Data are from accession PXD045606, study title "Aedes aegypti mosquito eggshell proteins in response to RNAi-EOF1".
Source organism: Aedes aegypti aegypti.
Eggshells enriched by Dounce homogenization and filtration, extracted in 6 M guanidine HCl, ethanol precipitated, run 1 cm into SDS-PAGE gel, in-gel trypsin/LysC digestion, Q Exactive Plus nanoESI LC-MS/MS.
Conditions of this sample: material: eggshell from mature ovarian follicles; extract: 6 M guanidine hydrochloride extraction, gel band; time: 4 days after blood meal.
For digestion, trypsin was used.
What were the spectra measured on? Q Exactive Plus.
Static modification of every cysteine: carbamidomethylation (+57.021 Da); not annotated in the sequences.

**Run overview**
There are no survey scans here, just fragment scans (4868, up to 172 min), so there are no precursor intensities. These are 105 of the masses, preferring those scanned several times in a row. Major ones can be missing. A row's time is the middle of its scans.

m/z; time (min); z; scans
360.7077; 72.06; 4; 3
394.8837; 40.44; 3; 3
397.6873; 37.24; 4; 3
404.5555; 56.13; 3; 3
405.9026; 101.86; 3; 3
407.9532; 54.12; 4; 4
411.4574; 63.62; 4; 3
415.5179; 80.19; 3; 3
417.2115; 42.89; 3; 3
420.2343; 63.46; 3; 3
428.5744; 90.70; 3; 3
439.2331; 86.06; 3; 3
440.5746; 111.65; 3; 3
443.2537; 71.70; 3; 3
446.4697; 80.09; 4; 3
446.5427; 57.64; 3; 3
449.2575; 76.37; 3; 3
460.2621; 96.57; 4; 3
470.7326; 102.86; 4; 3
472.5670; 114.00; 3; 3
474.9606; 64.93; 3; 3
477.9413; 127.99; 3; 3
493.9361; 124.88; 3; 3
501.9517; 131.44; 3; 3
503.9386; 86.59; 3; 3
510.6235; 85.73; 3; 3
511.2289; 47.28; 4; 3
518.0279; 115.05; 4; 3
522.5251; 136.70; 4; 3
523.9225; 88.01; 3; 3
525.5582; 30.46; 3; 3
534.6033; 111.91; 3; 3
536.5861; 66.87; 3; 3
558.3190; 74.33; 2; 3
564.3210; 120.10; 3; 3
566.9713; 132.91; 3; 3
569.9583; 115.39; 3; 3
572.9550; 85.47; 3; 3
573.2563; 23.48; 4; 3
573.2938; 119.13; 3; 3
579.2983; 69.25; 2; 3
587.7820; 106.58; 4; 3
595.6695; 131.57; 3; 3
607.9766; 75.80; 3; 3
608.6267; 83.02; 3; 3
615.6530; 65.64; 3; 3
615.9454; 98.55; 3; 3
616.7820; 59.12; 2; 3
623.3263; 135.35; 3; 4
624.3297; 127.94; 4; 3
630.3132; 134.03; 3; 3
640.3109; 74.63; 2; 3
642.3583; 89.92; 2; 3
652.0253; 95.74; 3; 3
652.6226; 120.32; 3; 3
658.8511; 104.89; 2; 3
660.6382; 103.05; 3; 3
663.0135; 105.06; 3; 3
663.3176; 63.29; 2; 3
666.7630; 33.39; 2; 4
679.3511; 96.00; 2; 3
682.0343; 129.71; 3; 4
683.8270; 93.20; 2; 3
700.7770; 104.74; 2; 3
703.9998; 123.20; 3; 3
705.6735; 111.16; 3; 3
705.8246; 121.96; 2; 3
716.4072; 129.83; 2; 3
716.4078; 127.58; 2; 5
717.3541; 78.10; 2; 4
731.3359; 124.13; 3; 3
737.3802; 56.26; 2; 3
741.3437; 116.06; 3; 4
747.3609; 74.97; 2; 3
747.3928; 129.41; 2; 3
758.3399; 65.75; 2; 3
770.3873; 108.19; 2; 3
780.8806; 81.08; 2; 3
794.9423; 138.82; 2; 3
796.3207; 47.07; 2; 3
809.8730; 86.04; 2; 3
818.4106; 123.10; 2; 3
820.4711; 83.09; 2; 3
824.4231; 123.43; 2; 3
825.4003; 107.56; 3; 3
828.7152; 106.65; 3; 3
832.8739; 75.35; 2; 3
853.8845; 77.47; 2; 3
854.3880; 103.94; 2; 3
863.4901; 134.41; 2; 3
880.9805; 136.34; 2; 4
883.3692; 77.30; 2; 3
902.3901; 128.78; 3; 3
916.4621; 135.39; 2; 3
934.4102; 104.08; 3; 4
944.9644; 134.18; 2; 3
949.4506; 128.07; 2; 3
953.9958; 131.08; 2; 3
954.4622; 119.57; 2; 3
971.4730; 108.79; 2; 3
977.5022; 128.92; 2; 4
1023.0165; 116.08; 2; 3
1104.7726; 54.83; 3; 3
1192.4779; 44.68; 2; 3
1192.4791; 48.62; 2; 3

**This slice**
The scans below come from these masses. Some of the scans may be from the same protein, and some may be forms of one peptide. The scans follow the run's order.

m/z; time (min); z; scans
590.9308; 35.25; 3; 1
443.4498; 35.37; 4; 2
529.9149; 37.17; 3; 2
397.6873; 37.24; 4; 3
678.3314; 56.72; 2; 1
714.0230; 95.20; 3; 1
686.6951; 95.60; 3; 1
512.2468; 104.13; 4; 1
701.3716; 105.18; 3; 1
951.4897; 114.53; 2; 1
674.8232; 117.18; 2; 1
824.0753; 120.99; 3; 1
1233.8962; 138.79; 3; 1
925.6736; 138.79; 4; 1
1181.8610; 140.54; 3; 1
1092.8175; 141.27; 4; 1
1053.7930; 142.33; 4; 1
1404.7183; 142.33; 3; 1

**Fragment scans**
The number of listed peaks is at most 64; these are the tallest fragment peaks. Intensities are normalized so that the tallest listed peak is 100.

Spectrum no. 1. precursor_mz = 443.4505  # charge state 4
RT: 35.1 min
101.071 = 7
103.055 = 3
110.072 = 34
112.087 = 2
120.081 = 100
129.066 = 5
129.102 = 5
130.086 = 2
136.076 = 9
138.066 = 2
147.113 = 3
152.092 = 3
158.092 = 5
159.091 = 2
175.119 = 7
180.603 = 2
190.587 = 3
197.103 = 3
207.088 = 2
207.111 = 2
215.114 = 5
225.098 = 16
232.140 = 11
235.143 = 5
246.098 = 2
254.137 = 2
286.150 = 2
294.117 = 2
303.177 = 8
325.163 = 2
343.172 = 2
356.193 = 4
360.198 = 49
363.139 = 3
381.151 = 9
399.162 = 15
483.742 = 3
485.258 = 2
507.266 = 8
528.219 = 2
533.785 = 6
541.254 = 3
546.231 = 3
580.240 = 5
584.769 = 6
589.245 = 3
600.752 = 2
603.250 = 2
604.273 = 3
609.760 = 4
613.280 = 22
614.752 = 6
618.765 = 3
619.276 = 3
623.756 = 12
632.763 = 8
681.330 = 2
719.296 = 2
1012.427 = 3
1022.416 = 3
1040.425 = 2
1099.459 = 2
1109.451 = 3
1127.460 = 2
First choice: HSSSFGSDRESSFGAGR, confident
Source protein: AAEL015289-PA (AaeL_AAEL015289, Q16EB2)
Assignments: 120.08 imm(F) | 360.20 y4 | 110.07 imm(H) | 613.28 y12 2+ | 225.10 b2 | 399.16 b4 | 623.76 b12-H2O 2+ | 232.14 y2 | 381.15 b4-H2O | 632.76 b12 2+ | 303.18 y3 | 507.27 y5 | 101.07 int. GA-CO | 175.12 y1 | 584.77 y11 2+ | 158.09 y1-NH3 | 580.24 b11-H2O 2+ | 215.11 y2-NH3 | 129.07 int. GA | 604.27 y12-H2O 2+ | 589.25 b11 2+ | 483.74 y9 2+ | 546.23 b5 | 197.10 a2 | 152.09 y3 2+ | 541.25 y10 2+ | 343.17 y4-NH3 | 207.09 b2-H2O | 254.14 y5 2+ | 112.09 imm(R-NH3) | 681.33 y7 | 528.22 b5-H2O | 603.25 b6 | 180.60 y4 2+ | 286.15 y3-NH3 | 294.12 b3-H2O

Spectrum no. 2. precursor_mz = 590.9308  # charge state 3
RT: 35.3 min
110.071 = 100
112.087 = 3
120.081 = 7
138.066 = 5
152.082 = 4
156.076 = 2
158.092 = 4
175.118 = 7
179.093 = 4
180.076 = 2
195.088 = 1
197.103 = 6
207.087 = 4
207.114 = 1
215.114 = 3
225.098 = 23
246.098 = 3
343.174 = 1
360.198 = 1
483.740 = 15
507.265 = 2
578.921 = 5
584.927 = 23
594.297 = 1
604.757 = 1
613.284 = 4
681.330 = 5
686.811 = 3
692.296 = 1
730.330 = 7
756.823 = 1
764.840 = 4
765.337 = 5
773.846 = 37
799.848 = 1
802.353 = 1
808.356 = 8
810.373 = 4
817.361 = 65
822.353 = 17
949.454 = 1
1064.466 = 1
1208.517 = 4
The same neutral mass as scan 1, at another charge and at about the same time. Shared peaks include scan 1's b2, y1, y4, y5, y7, y9 2+ and y12 2+.
First choice: HSSSFGSDRESSFGAGR, confident
Source protein: AAEL015289-PA (AaeL_AAEL015289, Q16EB2)
Assignments: 110.07 imm(H) | 817.36 y16 2+ | 773.85 y15 2+ | 225.10 b2 | 584.93 prec-H2O 3+ | 483.74 y9 2+ | 808.36 y16-H2O 2+ | 120.08 imm(F) | 175.12 y1 | 730.33 y14 2+ | 197.10 a2 | 681.33 y7 | 765.34 y15-NH3 2+ | 810.37 y8 | 613.28 y12 2+ | 1208.52 y12-NH3 | 158.09 y1-NH3 | 764.84 y15-H2O 2+ | 207.09 b2-H2O | 686.81 y13 2+ | 215.11 y2-NH3 | 112.09 imm(R-NH3) | 507.27 y5 | 343.17 y4-NH3 | 360.20 y4 | 594.30 y6 | 949.45 y9-NH3 | 1064.47 y10-NH3

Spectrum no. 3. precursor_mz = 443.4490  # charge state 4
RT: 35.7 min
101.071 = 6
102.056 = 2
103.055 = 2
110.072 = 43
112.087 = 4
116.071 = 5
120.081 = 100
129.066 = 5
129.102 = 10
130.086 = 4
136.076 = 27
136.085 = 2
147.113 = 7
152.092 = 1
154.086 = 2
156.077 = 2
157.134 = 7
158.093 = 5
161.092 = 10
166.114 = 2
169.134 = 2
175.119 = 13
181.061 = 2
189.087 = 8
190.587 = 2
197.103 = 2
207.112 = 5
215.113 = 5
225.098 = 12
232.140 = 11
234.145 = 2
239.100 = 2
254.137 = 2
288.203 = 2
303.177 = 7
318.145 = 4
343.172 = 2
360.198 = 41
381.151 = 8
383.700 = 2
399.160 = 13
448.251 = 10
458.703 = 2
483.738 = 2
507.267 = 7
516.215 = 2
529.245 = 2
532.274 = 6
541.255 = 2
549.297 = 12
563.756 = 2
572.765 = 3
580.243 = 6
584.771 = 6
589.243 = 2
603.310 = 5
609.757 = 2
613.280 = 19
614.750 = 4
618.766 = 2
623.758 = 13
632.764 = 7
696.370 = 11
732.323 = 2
Same neutral mass as scan 2, in a different charge state and at about the same time. The peaks in common include that scan's b2, y1, y4, y5, y9 2+ and y12 2+.
First choice: HSSSFGSDRESSFGAGR, confident
Source protein: AAEL015289-PA (AaeL_AAEL015289, Q16EB2)
Assignments: 120.08 imm(F) | 110.07 imm(H) | 360.20 y4 | 613.28 y12 2+ | 399.16 b4 | 623.76 b12-H2O 2+ | 175.12 y1 | 225.10 b2 | 232.14 y2 | 381.15 b4-H2O | 507.27 y5 | 632.76 b12 2+ | 303.18 y3 | 584.77 y11 2+ | 580.24 b11-H2O 2+ | 101.07 int. GA-CO | 158.09 y1-NH3 | 129.07 int. GA | 215.11 y2-NH3 | 112.09 imm(R-NH3) | 102.06 imm(E) | 343.17 y4-NH3 | 483.74 y9 2+ | 197.10 a2 | 541.26 y10 2+ | 254.14 y5 2+ | 589.24 b11 2+ | 152.09 y3 2+

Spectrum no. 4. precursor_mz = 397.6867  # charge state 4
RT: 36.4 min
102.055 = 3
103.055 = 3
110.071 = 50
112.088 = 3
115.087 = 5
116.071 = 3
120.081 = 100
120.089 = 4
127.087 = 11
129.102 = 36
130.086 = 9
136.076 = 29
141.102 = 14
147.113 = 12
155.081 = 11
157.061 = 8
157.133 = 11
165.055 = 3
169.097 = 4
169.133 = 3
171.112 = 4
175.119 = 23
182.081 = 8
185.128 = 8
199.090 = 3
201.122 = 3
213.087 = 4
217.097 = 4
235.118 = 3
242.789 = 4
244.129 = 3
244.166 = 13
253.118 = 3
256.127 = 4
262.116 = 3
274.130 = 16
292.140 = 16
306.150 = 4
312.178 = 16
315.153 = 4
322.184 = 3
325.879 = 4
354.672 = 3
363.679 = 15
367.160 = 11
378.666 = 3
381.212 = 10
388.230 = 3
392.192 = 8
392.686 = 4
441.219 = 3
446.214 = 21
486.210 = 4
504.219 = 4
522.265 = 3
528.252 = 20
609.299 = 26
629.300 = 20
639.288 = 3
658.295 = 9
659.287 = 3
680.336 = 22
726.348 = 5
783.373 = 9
First choice: GPHPGPDFGPTSEHR, confident
Source protein: AAEL015289-PA (AaeL_AAEL015289, Q16EB2)
Assignments: 120.08 imm(F) | 110.07 imm(H) | 175.12 y1 | 446.21 b5 | 629.30 y5 | 528.25 y4 | 312.18 y2 | 292.14 b3 | 274.13 b3-H2O | 363.68 y6 2+ | 127.09 a2 | 155.08 b2 | 367.16 int. PGPD | 783.37 y7 | 658.30 b7 | 392.19 y7 2+ | 726.35 y6 | 242.79 y6 3+ | 213.09 int. PD | 306.15 y5-H2O 2+ | 256.13 int. GPT | 315.15 y5 2+ | 441.22 y3 | 102.06 imm(E) | 235.12 int. PH | 354.67 y6-H2O 2+ | 112.09 imm(R-NH3)

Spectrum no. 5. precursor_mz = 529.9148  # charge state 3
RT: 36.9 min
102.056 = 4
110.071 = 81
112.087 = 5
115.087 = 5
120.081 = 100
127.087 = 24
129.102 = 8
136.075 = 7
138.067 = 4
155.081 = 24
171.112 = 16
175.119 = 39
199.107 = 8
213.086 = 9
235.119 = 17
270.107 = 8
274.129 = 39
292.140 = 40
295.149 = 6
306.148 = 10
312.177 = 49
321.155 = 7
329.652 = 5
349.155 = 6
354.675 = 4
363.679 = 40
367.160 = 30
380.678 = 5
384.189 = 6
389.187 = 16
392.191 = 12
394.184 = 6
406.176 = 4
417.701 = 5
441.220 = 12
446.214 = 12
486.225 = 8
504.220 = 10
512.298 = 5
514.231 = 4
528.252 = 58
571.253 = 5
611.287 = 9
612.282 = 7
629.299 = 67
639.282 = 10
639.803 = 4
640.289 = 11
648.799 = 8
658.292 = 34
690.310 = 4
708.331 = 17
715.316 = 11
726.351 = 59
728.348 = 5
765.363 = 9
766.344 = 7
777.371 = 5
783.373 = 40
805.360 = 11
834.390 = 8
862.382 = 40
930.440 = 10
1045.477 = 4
The same neutral mass as scan 4, in a different charge state. Shared peaks include that scan's y2, y3, y4, y5, y6, y6 2+, y7 and y7 2+.
First choice: GPHPGPDFGPTSEHR, confident
Source protein: AAEL015289-PA (AaeL_AAEL015289, Q16EB2)
Assignments: 120.08 imm(F) | 110.07 imm(H) | 629.30 y5 | 726.35 y6 | 528.25 y4 | 312.18 y2 | 363.68 y6 2+ | 292.14 b3 | 783.37 y7 | 862.38 b9 | 274.13 b3-H2O | 175.12 y1 | 658.29 b7 | 367.16 int. PGPD | 155.08 b2 | 127.09 a2 | 235.12 int. PH | 171.11 int. PT-CO | 392.19 y7 2+ | 441.22 y3 | 446.21 b5 | 805.36 b8 | 306.15 y5-H2O 2+ | 930.44 y8 | 213.09 int. PD | 611.29 y5-H2O | 765.36 y7-H2O | 270.11 int. GPD | 648.80 y12 2+ | 834.39 a9 | 199.11 int. PT | 766.34 y7-NH3 | 295.15 y2-NH3 | 571.25 int. PGPDFG | 112.09 imm(R-NH3) | 777.37 a8 | 329.65 b7 2+ | 514.23 y9-H2O 2+ | 354.68 y6-H2O 2+ | 1045.48 y9 | 102.06 imm(E)

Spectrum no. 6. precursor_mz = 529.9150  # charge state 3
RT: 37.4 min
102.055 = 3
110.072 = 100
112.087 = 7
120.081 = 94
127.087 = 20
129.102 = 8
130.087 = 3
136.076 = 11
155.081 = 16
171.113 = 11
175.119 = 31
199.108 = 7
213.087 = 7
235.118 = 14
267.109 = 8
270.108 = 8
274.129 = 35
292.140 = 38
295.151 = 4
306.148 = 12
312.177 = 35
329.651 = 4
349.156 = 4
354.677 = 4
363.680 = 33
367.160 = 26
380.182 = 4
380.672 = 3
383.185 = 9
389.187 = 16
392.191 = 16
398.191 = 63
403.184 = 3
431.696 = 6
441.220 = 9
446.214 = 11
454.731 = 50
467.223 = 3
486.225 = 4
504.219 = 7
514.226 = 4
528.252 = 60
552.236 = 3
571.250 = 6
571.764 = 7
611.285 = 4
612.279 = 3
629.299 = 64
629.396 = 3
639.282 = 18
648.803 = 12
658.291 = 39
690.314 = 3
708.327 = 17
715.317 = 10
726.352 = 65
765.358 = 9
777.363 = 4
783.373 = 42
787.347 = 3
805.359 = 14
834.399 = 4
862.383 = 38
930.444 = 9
The same precursor as scan 5. Shared peaks include that scan's y4, y5, y6, y6 2+, y7, y7 2+, y8 and y12 2+.
First choice: GPHPGPDFGPTSEHR, confident
Source protein: AAEL015289-PA (AaeL_AAEL015289, Q16EB2)
Assignments: 110.07 imm(H) | 120.08 imm(F) | 726.35 y6 | 629.30 y5 | 528.25 y4 | 783.37 y7 | 658.29 b7 | 292.14 b3 | 862.38 b9 | 312.18 y2 | 274.13 b3-H2O | 363.68 y6 2+ | 175.12 y1 | 367.16 int. PGPD | 127.09 a2 | 708.33 y13-H2O 2+ | 155.08 b2 | 392.19 y7 2+ | 235.12 int. PH | 805.36 b8 | 648.80 y12 2+ | 306.15 y5-H2O 2+ | 171.11 int. PT-CO | 446.21 b5 | 765.36 y7-H2O | 441.22 y3 | 930.44 y8 | 383.19 y7-H2O 2+ | 267.11 int. EH | 270.11 int. GPD | 213.09 int. PD | 199.11 int. PT | 112.09 imm(R-NH3) | 571.76 y10 2+ | 571.25 int. PGPDFG | 431.70 b9 2+ | 354.68 y6-H2O 2+ | 611.29 y5-H2O | 777.36 a8 | 329.65 b7 2+ | 514.23 int. PGPDF | 295.15 y2-NH3 | 403.18 b8 2+ | 102.06 imm(E) | 787.35 b8-H2O | 612.28 y5-NH3

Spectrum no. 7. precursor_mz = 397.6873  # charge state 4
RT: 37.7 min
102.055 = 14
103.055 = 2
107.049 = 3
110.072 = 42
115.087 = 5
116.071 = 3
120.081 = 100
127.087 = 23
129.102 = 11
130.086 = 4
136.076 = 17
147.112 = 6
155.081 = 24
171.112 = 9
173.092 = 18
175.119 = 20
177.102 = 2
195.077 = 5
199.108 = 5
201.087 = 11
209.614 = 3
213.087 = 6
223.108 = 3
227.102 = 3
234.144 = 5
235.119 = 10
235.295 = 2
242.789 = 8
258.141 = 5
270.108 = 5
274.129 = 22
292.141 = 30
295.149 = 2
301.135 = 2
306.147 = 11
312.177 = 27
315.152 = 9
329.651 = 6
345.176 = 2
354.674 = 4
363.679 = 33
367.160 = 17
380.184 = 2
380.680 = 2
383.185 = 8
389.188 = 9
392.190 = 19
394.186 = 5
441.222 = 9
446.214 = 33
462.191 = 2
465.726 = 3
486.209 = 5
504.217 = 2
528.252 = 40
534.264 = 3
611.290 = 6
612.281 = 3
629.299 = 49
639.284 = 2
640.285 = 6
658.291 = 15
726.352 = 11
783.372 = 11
The same precursor as scan 4. The peaks in common include that scan's y4, y5, y5 2+, y6, y6 2+, y6 3+, y7 and y7 2+.
First choice: GPHPGPDFGPTSEHR, confident
Source protein: AAEL015289-PA (AaeL_AAEL015289, Q16EB2)
Assignments: 120.08 imm(F) | 629.30 y5 | 110.07 imm(H) | 528.25 y4 | 363.68 y6 2+ | 446.21 b5 | 292.14 b3 | 312.18 y2 | 155.08 b2 | 127.09 a2 | 274.13 b3-H2O | 175.12 y1 | 392.19 y7 2+ | 367.16 int. PGPD | 658.29 b7 | 102.06 imm(E) | 783.37 y7 | 726.35 y6 | 306.15 y5-H2O 2+ | 235.12 int. PH | 441.22 y3 | 315.15 y5 2+ | 389.19 b4 | 171.11 int. PT-CO | 242.79 y6 3+ | 383.19 y7-H2O 2+ | 611.29 y5-H2O | 329.65 b7 2+ | 213.09 int. PD | 640.29 b7-H2O | 199.11 int. PT | 270.11 int. GPD | 354.67 y6-H2O 2+ | 465.73 y8 2+ | 295.15 y2-NH3

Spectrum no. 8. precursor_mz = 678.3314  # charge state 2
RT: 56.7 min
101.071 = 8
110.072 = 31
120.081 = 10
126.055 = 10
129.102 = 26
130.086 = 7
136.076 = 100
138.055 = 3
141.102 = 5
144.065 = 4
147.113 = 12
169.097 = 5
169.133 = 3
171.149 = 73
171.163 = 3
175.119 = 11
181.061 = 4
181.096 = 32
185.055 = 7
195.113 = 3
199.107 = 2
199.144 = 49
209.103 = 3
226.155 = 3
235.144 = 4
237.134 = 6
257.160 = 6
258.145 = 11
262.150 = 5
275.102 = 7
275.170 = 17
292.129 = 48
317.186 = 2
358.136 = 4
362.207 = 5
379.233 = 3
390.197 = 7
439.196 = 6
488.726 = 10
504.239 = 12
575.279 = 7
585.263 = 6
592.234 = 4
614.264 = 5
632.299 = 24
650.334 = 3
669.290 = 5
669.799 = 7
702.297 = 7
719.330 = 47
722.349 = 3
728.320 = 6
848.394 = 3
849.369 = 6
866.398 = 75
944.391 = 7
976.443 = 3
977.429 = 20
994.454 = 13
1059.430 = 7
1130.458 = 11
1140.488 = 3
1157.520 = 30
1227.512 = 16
First choice: VVYQFSGANDQK, confident
Source protein: Thioredoxin (AaeL_AAEL010777, Q16S03)
Assignments: 136.08 imm(Y) | 866.40 y8 | 171.15 a2 | 199.14 b2 | 292.13 int. YQ | 719.33 y7 | 1157.52 y10 | 129.10 y1-H2O | 632.30 y6 | 977.43 y9-NH3 | 275.17 y2 | 994.45 y9 | 147.11 y1 | 504.24 y4 | 258.15 y2-NH3 | 120.08 imm(F) | 488.73 y9-H2O 2+ | 101.07 imm(Q) | 130.09 y1-NH3 | 575.28 y5 | 390.20 y3 | 702.30 y7-NH3 | 849.37 y8-NH3 | 439.20 int. YQF | 257.16 y2-H2O | 362.21 b3 | 358.14 int. NDQ | 976.44 y9-H2O | 1140.49 y10-NH3 | 848.39 y8-H2O

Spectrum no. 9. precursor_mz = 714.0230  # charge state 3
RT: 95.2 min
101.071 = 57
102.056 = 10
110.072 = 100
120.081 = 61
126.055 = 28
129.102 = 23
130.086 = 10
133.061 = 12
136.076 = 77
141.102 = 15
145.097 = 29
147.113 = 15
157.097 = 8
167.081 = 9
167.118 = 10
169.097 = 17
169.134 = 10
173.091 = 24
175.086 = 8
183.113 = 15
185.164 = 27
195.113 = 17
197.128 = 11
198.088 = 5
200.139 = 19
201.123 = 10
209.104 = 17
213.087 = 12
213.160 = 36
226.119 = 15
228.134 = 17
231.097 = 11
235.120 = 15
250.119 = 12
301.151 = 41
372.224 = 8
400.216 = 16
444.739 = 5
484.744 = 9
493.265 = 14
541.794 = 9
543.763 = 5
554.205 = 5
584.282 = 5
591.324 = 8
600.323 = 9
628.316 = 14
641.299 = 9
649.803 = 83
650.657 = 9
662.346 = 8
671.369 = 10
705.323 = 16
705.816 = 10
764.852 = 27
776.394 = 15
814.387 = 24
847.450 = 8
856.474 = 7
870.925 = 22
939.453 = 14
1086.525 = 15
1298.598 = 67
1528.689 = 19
First choice: TAQVLVTEPDFYNEETRK, confident
Source protein: Delta-1-pyrroline-5-carboxylate synthase (AaeL_AAEL006834, A0A1S4FEP5)
Assignments: 649.80 y10 2+ | 136.08 imm(Y) | 1298.60 y10 | 120.08 imm(F) | 101.07 imm(Q) | 301.15 b3 | 213.16 int. VL | 145.10 a2 | 185.16 int. VL-CO | 764.85 y12 2+ | 173.09 b2 | 814.39 y13 2+ | 129.10 y1-H2O | 870.93 y14 2+ | 1528.69 y12 | 200.14 int. QV-CO | 228.13 int. QV | 400.22 b4 | 705.32 y11-H2O 2+ | 1086.53 y8 | 776.39 y6 | 183.11 int. VT-H2O | 147.11 y1 | 939.45 y7 | 213.09 int. PD | 231.10 int. TE | 705.82 y11-NH3 2+ | 130.09 y1-NH3 | 201.12 int. VT | 102.06 imm(E) | 662.35 y5 | 372.22 a4 | 543.76 y8 2+

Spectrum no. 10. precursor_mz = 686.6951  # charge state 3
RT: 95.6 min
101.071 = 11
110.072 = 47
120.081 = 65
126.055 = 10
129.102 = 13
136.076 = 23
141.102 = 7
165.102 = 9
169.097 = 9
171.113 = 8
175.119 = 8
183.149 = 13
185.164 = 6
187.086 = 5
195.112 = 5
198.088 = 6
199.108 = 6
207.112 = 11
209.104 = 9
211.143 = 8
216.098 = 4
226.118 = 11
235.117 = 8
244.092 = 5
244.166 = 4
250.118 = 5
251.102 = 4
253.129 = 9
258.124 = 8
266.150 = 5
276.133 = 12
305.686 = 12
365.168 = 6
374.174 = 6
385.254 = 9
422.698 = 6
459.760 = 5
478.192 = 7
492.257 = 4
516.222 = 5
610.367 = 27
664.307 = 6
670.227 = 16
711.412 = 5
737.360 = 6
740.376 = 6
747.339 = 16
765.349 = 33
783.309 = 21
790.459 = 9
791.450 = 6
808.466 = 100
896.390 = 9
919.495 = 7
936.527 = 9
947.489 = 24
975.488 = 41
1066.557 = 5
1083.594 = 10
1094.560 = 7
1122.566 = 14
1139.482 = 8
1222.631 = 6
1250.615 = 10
First choice: REQYSTPIFQPTPQPLR, confident
Source protein: AAEL015289-PA (AaeL_AAEL015289, Q16EB2)
Assignments: 808.47 y7 | 120.08 imm(F) | 975.49 b8 | 765.35 b6 | 610.37 y5 | 947.49 a8 | 136.08 imm(Y) | 747.34 b6-H2O | 1122.57 b9 | 183.15 int. PI-CO | 276.13 int. FQ | 305.69 y5 2+ | 101.07 imm(Q) | 226.12 int. QP | 1250.62 b10 | 1083.59 y9 | 936.53 y8 | 790.46 y7-H2O | 385.25 y3 | 211.14 int. PI | 175.12 y1 | 171.11 int. TP-CO | 919.50 y8-NH3 | 1094.56 a9 | 374.17 b6-H2O 2+ | 422.70 b7-H2O 2+ | 791.45 y7-NH3 | 737.36 a6 | 199.11 int. TP | 664.31 b5 | 711.41 y6 | 459.76 y8-H2O 2+ | 1066.56 y9-NH3 | 251.10 int. YS

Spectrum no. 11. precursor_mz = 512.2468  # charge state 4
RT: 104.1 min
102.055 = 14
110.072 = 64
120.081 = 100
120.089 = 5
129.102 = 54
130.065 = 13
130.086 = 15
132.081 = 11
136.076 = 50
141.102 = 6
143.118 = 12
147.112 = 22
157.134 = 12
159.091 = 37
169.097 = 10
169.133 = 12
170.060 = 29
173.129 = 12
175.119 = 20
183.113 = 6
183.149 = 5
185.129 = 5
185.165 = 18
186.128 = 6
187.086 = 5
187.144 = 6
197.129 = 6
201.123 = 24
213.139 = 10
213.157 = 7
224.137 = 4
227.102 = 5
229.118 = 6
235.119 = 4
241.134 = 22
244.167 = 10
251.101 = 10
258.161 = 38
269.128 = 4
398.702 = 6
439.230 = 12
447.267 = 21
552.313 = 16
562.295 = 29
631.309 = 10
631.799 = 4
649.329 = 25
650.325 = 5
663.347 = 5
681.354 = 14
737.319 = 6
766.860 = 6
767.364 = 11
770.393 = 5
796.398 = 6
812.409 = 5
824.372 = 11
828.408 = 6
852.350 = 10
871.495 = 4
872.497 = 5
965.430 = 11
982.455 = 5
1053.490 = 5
First choice: WVLDGVDHAAADFSDGSRK, confident
Source protein: Delta-1-pyrroline-5-carboxylate synthase (AaeL_AAEL006834, A0A1S4FEP5)
Assignments: 120.08 imm(F) | 110.07 imm(H) | 129.10 y1-H2O | 258.16 a2 | 159.09 imm(W) | 562.30 y5 | 649.33 y6 | 201.12 int. LD-CO | 147.11 y1 | 447.27 y4 | 130.09 y1-NH3 | 824.37 y16 2+ | 767.36 b7-H2O | 965.43 y9-NH3 | 631.31 y12 2+ | 796.40 y7 | 398.70 y7 2+ | 766.86 y15 2+ | 229.12 int. LD | 1053.49 y10 | 982.46 y9 | 224.14 y4 2+

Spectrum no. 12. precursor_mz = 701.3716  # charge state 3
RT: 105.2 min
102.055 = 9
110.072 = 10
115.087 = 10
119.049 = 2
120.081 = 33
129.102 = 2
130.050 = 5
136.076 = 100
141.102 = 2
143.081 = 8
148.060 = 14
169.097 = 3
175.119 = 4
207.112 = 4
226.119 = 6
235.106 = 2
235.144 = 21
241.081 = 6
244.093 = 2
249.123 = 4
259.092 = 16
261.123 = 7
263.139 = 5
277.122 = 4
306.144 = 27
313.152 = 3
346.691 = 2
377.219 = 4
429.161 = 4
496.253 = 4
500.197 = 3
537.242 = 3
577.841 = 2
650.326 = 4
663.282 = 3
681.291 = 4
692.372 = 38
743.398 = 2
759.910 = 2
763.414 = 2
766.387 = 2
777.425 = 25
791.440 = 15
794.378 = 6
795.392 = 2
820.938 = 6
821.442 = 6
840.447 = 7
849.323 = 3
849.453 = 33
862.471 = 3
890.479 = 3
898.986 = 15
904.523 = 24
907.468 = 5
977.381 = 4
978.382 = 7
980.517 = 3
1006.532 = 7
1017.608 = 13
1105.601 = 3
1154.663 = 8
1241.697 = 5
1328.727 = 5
First choice: AAYVGSPQSSHIIVPVSSFR, confident
Source protein: AAEL015289-PA (AaeL_AAEL015289, Q16EB2)
Assignments: 136.08 imm(Y) | 692.37 y6 | 849.45 y16 2+ | 120.08 imm(F) | 306.14 b3 | 777.43 y14 2+ | 904.52 y8 | 235.14 int. YV-CO | 898.99 y17 2+ | 791.44 y7 | 1017.61 y9 | 110.07 imm(H) | 115.09 a2 | 143.08 b2 | 1154.66 y10 | 840.45 y16-H2O 2+ | 821.44 y15 2+ isotope | 226.12 int. PQ | 820.94 y15 2+ | 263.14 int. YV | 1328.73 y12 | 1241.70 y11 | 175.12 y1 | 496.25 y4 | 650.33 int. PQSSHI | 207.11 int. AY-CO | 980.52 y18 2+ | 890.48 y17-NH3 2+ | 537.24 int. PQSSH | 313.15 int. SPQ | 577.84 y10 2+ | 346.69 y6 2+ | 235.11 int. AY

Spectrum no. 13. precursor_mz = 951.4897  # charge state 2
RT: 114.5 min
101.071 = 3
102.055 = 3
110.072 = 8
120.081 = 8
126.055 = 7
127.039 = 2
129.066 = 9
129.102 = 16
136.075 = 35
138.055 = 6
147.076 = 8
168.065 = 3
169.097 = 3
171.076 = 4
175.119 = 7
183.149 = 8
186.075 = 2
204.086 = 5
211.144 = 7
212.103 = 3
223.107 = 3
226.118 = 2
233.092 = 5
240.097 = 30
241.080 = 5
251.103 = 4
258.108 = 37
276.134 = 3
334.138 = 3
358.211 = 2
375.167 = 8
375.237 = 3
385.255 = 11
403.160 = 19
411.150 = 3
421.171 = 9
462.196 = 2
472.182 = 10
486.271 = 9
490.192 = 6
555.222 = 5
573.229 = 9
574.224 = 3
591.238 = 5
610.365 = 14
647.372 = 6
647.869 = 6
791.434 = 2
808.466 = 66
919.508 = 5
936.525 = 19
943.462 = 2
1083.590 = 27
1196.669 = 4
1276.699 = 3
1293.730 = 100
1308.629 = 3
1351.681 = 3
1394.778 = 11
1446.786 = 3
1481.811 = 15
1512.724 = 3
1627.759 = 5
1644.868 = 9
Relative to scan 10, the neutral mass is about 156.10 Da lighter. The peaks in common include scan 10's y1, y3, y5, y7, y8 and y9.
First choice: EQYSTPIFQPTPQPLR, confident
Source protein: AAEL015289-PA (AaeL_AAEL015289, Q16EB2)
Assignments: 1293.73 y11 | 808.47 y7 | 258.11 b2 | 136.08 imm(Y) | 240.10 b2-H2O | 1083.59 y9 | 403.16 b3-H2O | 936.53 y8 | 1481.81 y13 | 610.37 y5 | 1394.78 y12 | 385.26 y3 | 1644.87 y14 | 421.17 b3 | 486.27 int. PIFQ | 183.15 int. PI-CO | 120.08 imm(F) | 211.14 int. PI | 175.12 y1 | 647.87 y11 2+ isotope | 490.19 b4-H2O | 647.37 y11 2+ | 241.08 b2-NH3 | 591.24 b5-H2O | 233.09 int. YS-H2O | 1196.67 y10 | 251.10 int. YS | 276.13 int. FQ | 101.07 imm(Q) | 1276.70 y11-NH3 | 102.06 a1 | 223.11 int. YS-CO | 226.12 int. QP | 358.21 int. PIF | 791.43 y7-NH3

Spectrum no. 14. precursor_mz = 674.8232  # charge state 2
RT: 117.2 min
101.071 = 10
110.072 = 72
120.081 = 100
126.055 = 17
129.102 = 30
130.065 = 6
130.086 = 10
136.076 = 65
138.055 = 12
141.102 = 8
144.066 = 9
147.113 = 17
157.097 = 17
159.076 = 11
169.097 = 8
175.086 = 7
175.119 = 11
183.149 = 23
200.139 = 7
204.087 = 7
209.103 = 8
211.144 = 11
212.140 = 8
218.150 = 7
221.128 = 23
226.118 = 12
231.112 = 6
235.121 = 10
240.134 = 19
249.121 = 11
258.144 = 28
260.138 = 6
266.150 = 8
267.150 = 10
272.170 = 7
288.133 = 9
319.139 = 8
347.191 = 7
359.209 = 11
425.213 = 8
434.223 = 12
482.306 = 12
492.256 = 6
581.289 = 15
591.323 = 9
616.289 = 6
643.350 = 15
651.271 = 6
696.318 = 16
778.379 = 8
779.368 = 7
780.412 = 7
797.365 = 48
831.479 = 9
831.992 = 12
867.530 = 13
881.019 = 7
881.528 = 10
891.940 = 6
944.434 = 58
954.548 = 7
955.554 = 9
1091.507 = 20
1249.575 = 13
First choice: VGTFFTDFSAEK, confident
Source protein: Delta-1-pyrroline-5-carboxylate synthase (AaeL_AAEL006834, A0A1S4FEP5)
Assignments: 120.08 imm(F) | 944.43 y8 | 797.37 y7 | 129.10 a2 | 258.14 b3 | 221.13 int. TF-CO | 1091.51 y9 | 240.13 b3-H2O | 147.11 y1 | 157.10 b2 | 696.32 y6 | 581.29 y5 | 1249.58 y11 | 434.22 y4 | 249.12 int. TF | 159.08 int. GT | 130.09 y1-NH3 | 347.19 y3 | 231.11 int. TF-H2O | 616.29 y11-H2O 2+

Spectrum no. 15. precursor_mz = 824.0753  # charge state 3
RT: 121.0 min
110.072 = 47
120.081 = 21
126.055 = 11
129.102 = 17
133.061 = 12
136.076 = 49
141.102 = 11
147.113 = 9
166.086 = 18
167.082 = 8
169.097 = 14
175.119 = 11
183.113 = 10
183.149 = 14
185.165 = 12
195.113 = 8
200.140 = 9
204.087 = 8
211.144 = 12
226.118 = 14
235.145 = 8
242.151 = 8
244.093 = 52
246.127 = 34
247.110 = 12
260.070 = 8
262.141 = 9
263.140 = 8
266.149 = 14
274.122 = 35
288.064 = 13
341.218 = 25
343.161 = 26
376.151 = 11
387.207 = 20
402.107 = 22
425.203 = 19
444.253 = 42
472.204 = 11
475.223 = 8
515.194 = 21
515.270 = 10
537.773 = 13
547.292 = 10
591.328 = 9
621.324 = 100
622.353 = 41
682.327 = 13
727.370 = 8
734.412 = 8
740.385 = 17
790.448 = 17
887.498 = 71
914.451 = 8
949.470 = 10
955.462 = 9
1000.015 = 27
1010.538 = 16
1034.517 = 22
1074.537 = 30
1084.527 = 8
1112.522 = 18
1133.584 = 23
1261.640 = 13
First choice: DQVEPPSPDTSPLGYPPAPPSPPK, fairly confident
Source protein: AAEL015289-PA (AaeL_AAEL015289, Q16EB2)
Assignments: 887.50 y9 | 244.09 b2 | 136.08 imm(Y) | 444.25 y9 2+ | 622.35 y6 | 1000.02 y20 2+ | 343.16 b3 | 341.22 y3 | 790.45 y8 | 129.10 y1-H2O | 266.15 int. PPA | 472.20 b4 | 147.11 y1
Probably mixed in: CLLQVDNAIPVYDK, 2+, precursor 824.42. Ions: 262.14 y2 | 274.12 b2 | 387.21 b3 | 425.20 y3 | 621.32 y5 | 734.41 y6 | 1034.52 y9 | 1133.58 y10 | 1261.64 y11

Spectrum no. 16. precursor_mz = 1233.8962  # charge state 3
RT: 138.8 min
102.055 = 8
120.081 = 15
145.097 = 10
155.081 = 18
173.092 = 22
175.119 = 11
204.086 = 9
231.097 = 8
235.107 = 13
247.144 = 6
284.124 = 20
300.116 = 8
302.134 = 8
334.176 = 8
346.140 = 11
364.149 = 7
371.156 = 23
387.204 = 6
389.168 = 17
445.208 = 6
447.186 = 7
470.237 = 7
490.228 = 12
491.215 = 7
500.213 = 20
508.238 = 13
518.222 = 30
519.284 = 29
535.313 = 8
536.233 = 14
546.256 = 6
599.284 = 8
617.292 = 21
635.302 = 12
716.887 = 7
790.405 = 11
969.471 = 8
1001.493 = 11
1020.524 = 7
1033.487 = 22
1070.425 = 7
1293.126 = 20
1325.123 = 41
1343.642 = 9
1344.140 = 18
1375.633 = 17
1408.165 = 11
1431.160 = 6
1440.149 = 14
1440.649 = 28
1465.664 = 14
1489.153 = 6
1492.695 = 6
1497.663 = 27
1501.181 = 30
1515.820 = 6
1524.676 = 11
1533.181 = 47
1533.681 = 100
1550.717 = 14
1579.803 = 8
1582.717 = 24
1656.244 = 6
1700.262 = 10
First choice: ATESFVADETPEEIDENQDM(ox)GPQLPIYEGFRR, fairly confident
Source protein: AAEL015289-PA (AaeL_AAEL015289, Q16EB2)
Assignments: 1533.68 y26 2+ isotope | 1533.18 y26 2+ | 1325.12 y22 2+ | 518.22 b5-H2O | 519.28 y8 2+ | 1440.65 y24 2+ isotope | 1497.66 y25 2+ | 1582.72 y27 2+ | 371.16 b4-H2O | 173.09 b2 | 1033.49 y17 2+ | 617.29 b6-H2O | 284.12 b3-H2O | 155.08 b2-H2O | 1344.14 y23-CH4SO 2+ isotope | 389.17 b4 | 1375.63 y23 2+ | 120.08 imm(F) | 1550.72 y27-CH4SO 2+ | 1440.15 y24 2+ | 1465.66 y25-CH4SO 2+ | 536.23 b5 | 508.24 a5 | 235.11 int. SF | 635.30 b6 | 1524.68 y26-NH3 2+ | 175.12 y1 | 1001.49 y17-CH4SO 2+ | 346.14 int. ESF-H2O | 1408.17 y24-CH4SO 2+ | 790.41 y13 2+ | 145.10 a2 | 1343.64 y23-CH4SO 2+ | 1579.80 y13 | 231.10 int. TE | 334.18 int. SFV | 535.31 y4 | 302.13 b3 | 102.06 imm(E) | 1020.52 y8-NH3 | 364.15 int. ESF | 716.89 y12 2+ | 247.14 int. FV | 1489.15 y25-NH3 2+ | 1656.24 y28 2+ | 1431.16 y24-H2O 2+

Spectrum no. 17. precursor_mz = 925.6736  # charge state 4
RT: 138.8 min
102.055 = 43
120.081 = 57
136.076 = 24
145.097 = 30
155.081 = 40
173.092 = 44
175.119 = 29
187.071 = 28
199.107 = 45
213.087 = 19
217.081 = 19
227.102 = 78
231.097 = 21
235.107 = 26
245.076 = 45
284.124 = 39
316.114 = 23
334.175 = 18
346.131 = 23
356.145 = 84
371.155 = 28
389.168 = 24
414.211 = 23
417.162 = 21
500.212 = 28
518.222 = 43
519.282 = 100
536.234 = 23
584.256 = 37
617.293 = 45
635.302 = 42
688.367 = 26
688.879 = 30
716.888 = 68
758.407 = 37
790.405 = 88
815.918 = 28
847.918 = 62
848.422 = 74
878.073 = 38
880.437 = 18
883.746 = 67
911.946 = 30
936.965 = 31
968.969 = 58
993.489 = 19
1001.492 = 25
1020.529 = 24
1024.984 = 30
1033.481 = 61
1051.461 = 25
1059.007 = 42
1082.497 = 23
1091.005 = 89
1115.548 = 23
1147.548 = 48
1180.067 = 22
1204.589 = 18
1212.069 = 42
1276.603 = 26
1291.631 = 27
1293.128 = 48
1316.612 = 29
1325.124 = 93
Same neutral mass as scan 16, at another charge and at about the same time. Shared peaks include scan 16's b5, b6, y1, y8 2+, y12 2+, y13 2+, y17 2+ and y22 2+.
First choice: ATESFVADETPEEIDENQDM(ox)GPQLPIYEGFRR, confident
Source protein: AAEL015289-PA (AaeL_AAEL015289, Q16EB2)
Assignments: 519.28 y8 2+ | 1325.12 y22 2+ | 1091.01 y18 2+ | 790.41 y13 2+ | 356.15 int. PEE | 227.10 int. PE | 848.42 y14 2+ isotope | 716.89 y12 2+ | 883.75 y22 3+ | 847.92 y14 2+ | 1033.48 y17 2+ | 968.97 y16 2+ | 120.08 imm(F) | 1147.55 y19 2+ | 199.11 int. TP | 617.29 b6-H2O | 245.08 int. DE | 173.09 b2 | 102.06 imm(E) | 518.22 b5-H2O | 1212.07 y20 2+ | 1059.01 y18-CH4SO 2+ | 635.30 b6 | 155.08 b2-H2O | 284.12 b3-H2O | 758.41 y13-CH4SO 2+ | 584.26 int. PEEID | 936.97 y16-CH4SO 2+ | 911.95 y15 2+ | 145.10 a2 | 1024.98 y17-NH3 2+ | 175.12 y1 | 1316.61 y22-NH3 2+ | 815.92 y14-CH4SO 2+ | 371.16 b4-H2O | 187.07 int. AD | 235.11 int. SF | 1001.49 y17-CH4SO 2+ | 1051.46 b10 | 1020.53 y8-NH3 | 389.17 b4 | 136.08 imm(Y) | 536.23 b5 | 1082.50 y18-NH3 2+ | 1115.55 y19-CH4SO 2+ | 414.21 y6 2+ | 316.11 int. ADE | 1180.07 y20-CH4SO 2+ | 231.10 int. TE | 417.16 int. ADET | 217.08 int. ES | 213.09 int. TE-H2O | 334.18 int. SFV

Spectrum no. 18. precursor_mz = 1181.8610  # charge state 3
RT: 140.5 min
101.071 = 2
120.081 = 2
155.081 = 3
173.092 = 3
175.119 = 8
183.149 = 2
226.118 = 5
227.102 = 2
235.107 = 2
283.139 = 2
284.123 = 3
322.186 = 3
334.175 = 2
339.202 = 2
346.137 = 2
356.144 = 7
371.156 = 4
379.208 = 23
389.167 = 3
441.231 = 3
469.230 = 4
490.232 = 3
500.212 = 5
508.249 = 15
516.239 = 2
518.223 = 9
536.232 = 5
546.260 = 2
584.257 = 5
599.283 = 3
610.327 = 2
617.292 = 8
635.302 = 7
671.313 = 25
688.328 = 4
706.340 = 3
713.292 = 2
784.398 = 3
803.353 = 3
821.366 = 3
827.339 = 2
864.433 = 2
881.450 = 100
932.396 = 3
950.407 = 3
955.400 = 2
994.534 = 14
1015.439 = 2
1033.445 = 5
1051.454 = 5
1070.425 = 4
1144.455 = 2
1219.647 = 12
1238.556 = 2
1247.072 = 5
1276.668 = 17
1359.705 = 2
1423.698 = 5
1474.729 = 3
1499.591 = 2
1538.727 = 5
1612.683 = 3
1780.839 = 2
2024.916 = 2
Against scan 17, this peptide measures about 156.10 Da lighter. Shared peaks include that scan's b2, b4, b5, b6, b10 and y1. Moved by the same mass, divided by the ion's charge: that scan's y8 2+ to 441.23 (y7 2+ here), y22 2+ to 1247.07 (y21 2+ here).
First choice: ATESFVADETPEEIDENQDM(ox)GPQLPIYEGFR, confident
Source protein: AAEL015289-PA (AaeL_AAEL015289, Q16EB2)
Assignments: 881.45 y7 | 671.31 y5 | 379.21 y3 | 1276.67 y11 | 508.25 y4 | 994.53 y8 | 1219.65 y10 | 518.22 b5-H2O | 617.29 b6-H2O | 175.12 y1 | 356.14 int. PEE | 635.30 b6 | 1538.73 y13 | 584.26 int. PEEID | 226.12 int. PQ | 1033.45 b10-H2O | 1051.45 b10 | 1247.07 y21 2+ | 536.23 b5 | 1423.70 y12 | 371.16 b4-H2O | 469.23 int. PEEI | 688.33 b7-H2O | 784.40 y6 | 389.17 b4 | 441.23 y7 2+ | 284.12 b3-H2O | 155.08 b2-H2O | 1474.73 y13-CH4SO | 706.34 b7 | 821.37 b8 | 950.41 b9 | 932.40 b9-H2O | 173.09 b2 | 322.19 y2 | 803.35 b8-H2O | 283.14 int. GPQ | 227.10 int. PE | 610.33 y10 2+ | 120.08 imm(F) | 339.20 int. PQL | 334.18 int. SFV | 101.07 imm(Q) | 1238.56 y21-NH3 2+ | 1359.71 y12-CH4SO | 235.11 int. SF | 713.29 int. PEEIDE | 2024.92 y17 | 1780.84 y15

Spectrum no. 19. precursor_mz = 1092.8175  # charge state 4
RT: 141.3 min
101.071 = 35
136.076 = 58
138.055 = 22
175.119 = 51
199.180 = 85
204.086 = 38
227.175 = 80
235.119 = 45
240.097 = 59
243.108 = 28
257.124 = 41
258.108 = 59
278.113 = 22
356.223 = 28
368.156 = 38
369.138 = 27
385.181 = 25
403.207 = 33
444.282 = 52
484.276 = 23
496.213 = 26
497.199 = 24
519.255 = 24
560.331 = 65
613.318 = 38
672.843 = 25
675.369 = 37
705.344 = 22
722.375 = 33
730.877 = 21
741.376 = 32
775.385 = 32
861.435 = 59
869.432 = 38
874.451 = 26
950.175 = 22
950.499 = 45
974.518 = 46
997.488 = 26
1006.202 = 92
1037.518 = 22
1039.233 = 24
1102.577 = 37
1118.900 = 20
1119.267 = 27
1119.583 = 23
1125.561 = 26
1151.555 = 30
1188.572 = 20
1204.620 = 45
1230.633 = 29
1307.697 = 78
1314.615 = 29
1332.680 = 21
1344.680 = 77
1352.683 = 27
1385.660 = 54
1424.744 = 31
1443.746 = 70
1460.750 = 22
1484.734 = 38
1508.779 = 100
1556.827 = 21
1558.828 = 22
First choice: LLEQEQQQQQVPAPHPIDLTIYNQIVNQQLWDAWKR, confident
Source protein: AAEL015289-PA (AaeL_AAEL015289, Q16EB2)
Assignments: 1508.78 y25 2+ | 1006.20 y25 3+ | 199.18 a2 | 227.18 b2 | 1307.70 y21 2+ | 1344.68 y10 | 1443.75 y11 | 560.33 y4 | 240.10 int. EQ-H2O | 258.11 int. EQ | 861.44 y6 | 136.08 imm(Y) | 175.12 y1 | 974.52 y7 | 235.12 int. PH | 257.12 int. QQ | 869.43 b7 | 613.32 b5 | 1102.58 y8 | 101.07 imm(Q) | 403.21 int. PAPH | 722.38 y11 2+ | 741.38 b6 | 1424.74 y23 2+ | 1230.63 y9 | 243.11 int. NQ | 356.22 b3 | 1352.68 b11 | 997.49 b8 | 1125.56 b9 | 385.18 int. QQQ | 672.84 y10 2+ | 1039.23 y26 3+ | 519.26 int. IYNQ | 484.28 b4 | 950.18 y23 3+ | 278.11 int. YN | 1556.83 y12

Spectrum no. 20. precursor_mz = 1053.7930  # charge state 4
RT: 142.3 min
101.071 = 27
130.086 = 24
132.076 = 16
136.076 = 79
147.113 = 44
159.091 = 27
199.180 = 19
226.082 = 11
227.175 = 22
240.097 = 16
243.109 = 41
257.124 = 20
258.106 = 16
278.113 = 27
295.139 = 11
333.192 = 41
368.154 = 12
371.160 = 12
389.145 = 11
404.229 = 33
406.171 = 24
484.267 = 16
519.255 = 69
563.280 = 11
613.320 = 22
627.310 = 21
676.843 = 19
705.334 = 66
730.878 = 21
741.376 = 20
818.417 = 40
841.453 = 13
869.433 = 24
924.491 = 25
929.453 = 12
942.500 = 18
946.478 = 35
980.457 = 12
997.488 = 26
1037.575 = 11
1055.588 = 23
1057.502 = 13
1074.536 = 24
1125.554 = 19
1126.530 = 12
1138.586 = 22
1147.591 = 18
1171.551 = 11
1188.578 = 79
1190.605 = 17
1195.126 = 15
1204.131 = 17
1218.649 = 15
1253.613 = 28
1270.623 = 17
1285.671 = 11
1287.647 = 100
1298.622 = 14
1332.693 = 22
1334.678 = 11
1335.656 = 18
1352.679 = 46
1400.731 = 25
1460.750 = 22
Relative to scan 19, the neutral mass is about 156.10 Da lighter. Recurring here: that scan's b2, b5, b6, b7, b8, b9 and b11. Shifted by that mass: that scan's y4 to 404.23 (y3 here), y6 to 705.33 (y5 here), y7 to 818.42 (y6 here), y8 to 946.48 (y7 here), y9 to 1074.54 (y8 here).
First choice: LLEQEQQQQQVPAPHPIDLTIYNQIVNQQLWDAWK, confident
Source protein: AAEL015289-PA (AaeL_AAEL015289, Q16EB2)
Assignments: 1287.65 y10 | 1188.58 y9 | 136.08 imm(Y) | 519.26 y4 | 705.33 y5 | 1352.68 b11 | 147.11 y1 | 333.19 y2 | 243.11 int. NQ | 818.42 y6 | 946.48 y7 | 404.23 y3 | 1253.61 b10 | 278.11 int. YN | 159.09 imm(W) | 101.07 imm(Q) | 997.49 b8 | 1400.73 y11 | 130.09 y1-NH3 | 869.43 b7 | 1074.54 y8 | 406.17 int. YNQ | 613.32 b5 | 1138.59 b20-H2O 2+ | 227.18 b2 | 741.38 b6 | 257.12 int. QQ | 199.18 a2 | 1125.55 b9 | 1147.59 b20 2+ | 1335.66 b11-NH3 | 1270.62 y10-NH3 | 1204.13 b21 2+ | 240.10 int. EQ-H2O | 258.11 int. EQ | 1195.13 b21-H2O 2+ | 1057.50 y8-NH3 | 929.45 y7-NH3 | 1334.68 b11-H2O | 1171.55 y9-NH3 | 1285.67 b22 2+

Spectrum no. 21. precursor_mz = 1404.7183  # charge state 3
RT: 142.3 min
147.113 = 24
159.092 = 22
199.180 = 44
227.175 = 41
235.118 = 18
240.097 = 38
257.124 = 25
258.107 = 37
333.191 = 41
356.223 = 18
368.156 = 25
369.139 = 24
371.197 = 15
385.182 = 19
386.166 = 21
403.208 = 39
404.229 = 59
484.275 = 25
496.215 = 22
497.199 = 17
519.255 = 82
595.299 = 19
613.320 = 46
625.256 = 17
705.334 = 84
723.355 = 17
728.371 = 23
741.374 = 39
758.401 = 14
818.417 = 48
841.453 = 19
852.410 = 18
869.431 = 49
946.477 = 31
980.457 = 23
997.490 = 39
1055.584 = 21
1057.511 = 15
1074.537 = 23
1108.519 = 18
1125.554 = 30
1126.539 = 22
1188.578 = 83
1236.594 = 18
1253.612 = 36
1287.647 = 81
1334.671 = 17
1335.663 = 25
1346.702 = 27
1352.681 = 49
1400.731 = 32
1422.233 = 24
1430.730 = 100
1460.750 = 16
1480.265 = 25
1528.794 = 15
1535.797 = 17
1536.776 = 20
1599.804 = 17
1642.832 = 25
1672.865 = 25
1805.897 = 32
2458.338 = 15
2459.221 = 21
Same neutral mass as scan 20, at another charge and at about the same time. Shared peaks include scan 20's y4, y5, y6, y7, y8, y9, y10 and y11.
First choice: LLEQEQQQQQVPAPHPIDLTIYNQIVNQQLWDAWK, confident
Source protein: AAEL015289-PA (AaeL_AAEL015289, Q16EB2)
Assignments: 1430.73 y24 2+ | 705.33 y5 | 1188.58 y9 | 519.26 y4 | 1287.65 y10 | 404.23 y3 | 1352.68 b11 | 869.43 b7 | 818.42 y6 | 613.32 b5 | 199.18 a2 | 227.18 b2 | 333.19 y2 | 403.21 int. PAPH | 741.37 b6 | 997.49 b8 | 240.10 int. EQ-H2O | 258.11 int. EQ | 1253.61 b10 | 1805.90 y14 | 1400.73 y11 | 946.48 y7 | 1125.55 b9 | 1346.70 y22 2+ | 368.16 int. QEQ-H2O | 1642.83 y13 | 484.28 b4 | 1480.27 y25 2+ | 257.12 int. QQ | 1335.66 b11-NH3 | 1422.23 y24-NH3 2+ | 147.11 y1 | 980.46 b8-NH3 | 1074.54 y8 | 159.09 imm(W) | 386.17 int. QEQ | 385.18 int. QQQ | 1236.59 b10-NH3 | 235.12 int. PH | 1108.52 b9-NH3 | 852.41 b7-NH3 | 1599.80 b14-H2O | 1535.80 y26-NH3 2+ | 1334.67 b11-H2O | 1528.79 y12 | 1057.51 y8-NH3

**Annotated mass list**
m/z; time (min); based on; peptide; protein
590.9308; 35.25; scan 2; HSSSFGSDRESSFGAGR; AAEL015289-PA (Q16EB2)
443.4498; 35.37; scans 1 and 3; HSSSFGSDRESSFGAGR; AAEL015289-PA (Q16EB2)
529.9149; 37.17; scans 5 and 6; GPHPGPDFGPTSEHR; AAEL015289-PA (Q16EB2)
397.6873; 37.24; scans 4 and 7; GPHPGPDFGPTSEHR; AAEL015289-PA (Q16EB2)
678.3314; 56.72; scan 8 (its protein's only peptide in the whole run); VVYQFSGANDQK; Thioredoxin (Q16S03) (rests on one peptide)
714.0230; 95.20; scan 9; TAQVLVTEPDFYNEETRK; Delta-1-pyrroline-5-carboxylate synthase (A0A1S4FEP5)
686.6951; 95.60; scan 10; REQYSTPIFQPTPQPLR; AAEL015289-PA (Q16EB2)
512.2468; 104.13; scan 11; WVLDGVDHAAADFSDGSRK; Delta-1-pyrroline-5-carboxylate synthase (A0A1S4FEP5)
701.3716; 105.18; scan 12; AAYVGSPQSSHIIVPVSSFR; AAEL015289-PA (Q16EB2)
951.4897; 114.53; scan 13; EQYSTPIFQPTPQPLR; AAEL015289-PA (Q16EB2)
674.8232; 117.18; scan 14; VGTFFTDFSAEK; Delta-1-pyrroline-5-carboxylate synthase (A0A1S4FEP5)
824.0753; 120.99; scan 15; DQVEPPSPDTSPLGYPPAPPSPPK; AAEL015289-PA (Q16EB2)
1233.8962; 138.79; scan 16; ATESFVADETPEEIDENQDM(ox)GPQLPIYEGFRR; AAEL015289-PA (Q16EB2)
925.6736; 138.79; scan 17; ATESFVADETPEEIDENQDM(ox)GPQLPIYEGFRR; AAEL015289-PA (Q16EB2)
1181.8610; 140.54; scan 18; ATESFVADETPEEIDENQDM(ox)GPQLPIYEGFR; AAEL015289-PA (Q16EB2)
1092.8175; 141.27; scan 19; LLEQEQQQQQVPAPHPIDLTIYNQIVNQQLWDAWKR; AAEL015289-PA (Q16EB2)
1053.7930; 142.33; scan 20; LLEQEQQQQQVPAPHPIDLTIYNQIVNQQLWDAWK; AAEL015289-PA (Q16EB2)
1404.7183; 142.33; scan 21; LLEQEQQQQQVPAPHPIDLTIYNQIVNQQLWDAWK; AAEL015289-PA (Q16EB2)

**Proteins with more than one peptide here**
- Scans 1, 2, 3, 4, 5, 6, 7, 10, 12, 13, 15, 16, 17, 18, 19, 20 and 21: 10 peptides of AAEL015289-PA (AaeL_AAEL015289, Q16EB2). These scans cover residues 467-498, 504-520, 561-575, 627-702 and 767-786 of its 795 residues.
- Scans 9, 11 and 14: 3 peptides of Delta-1-pyrroline-5-carboxylate synthase (AaeL_AAEL006834, A0A1S4FEP5). These scans cover residues 194-211, 359-370 and 774-792 of its 801 residues.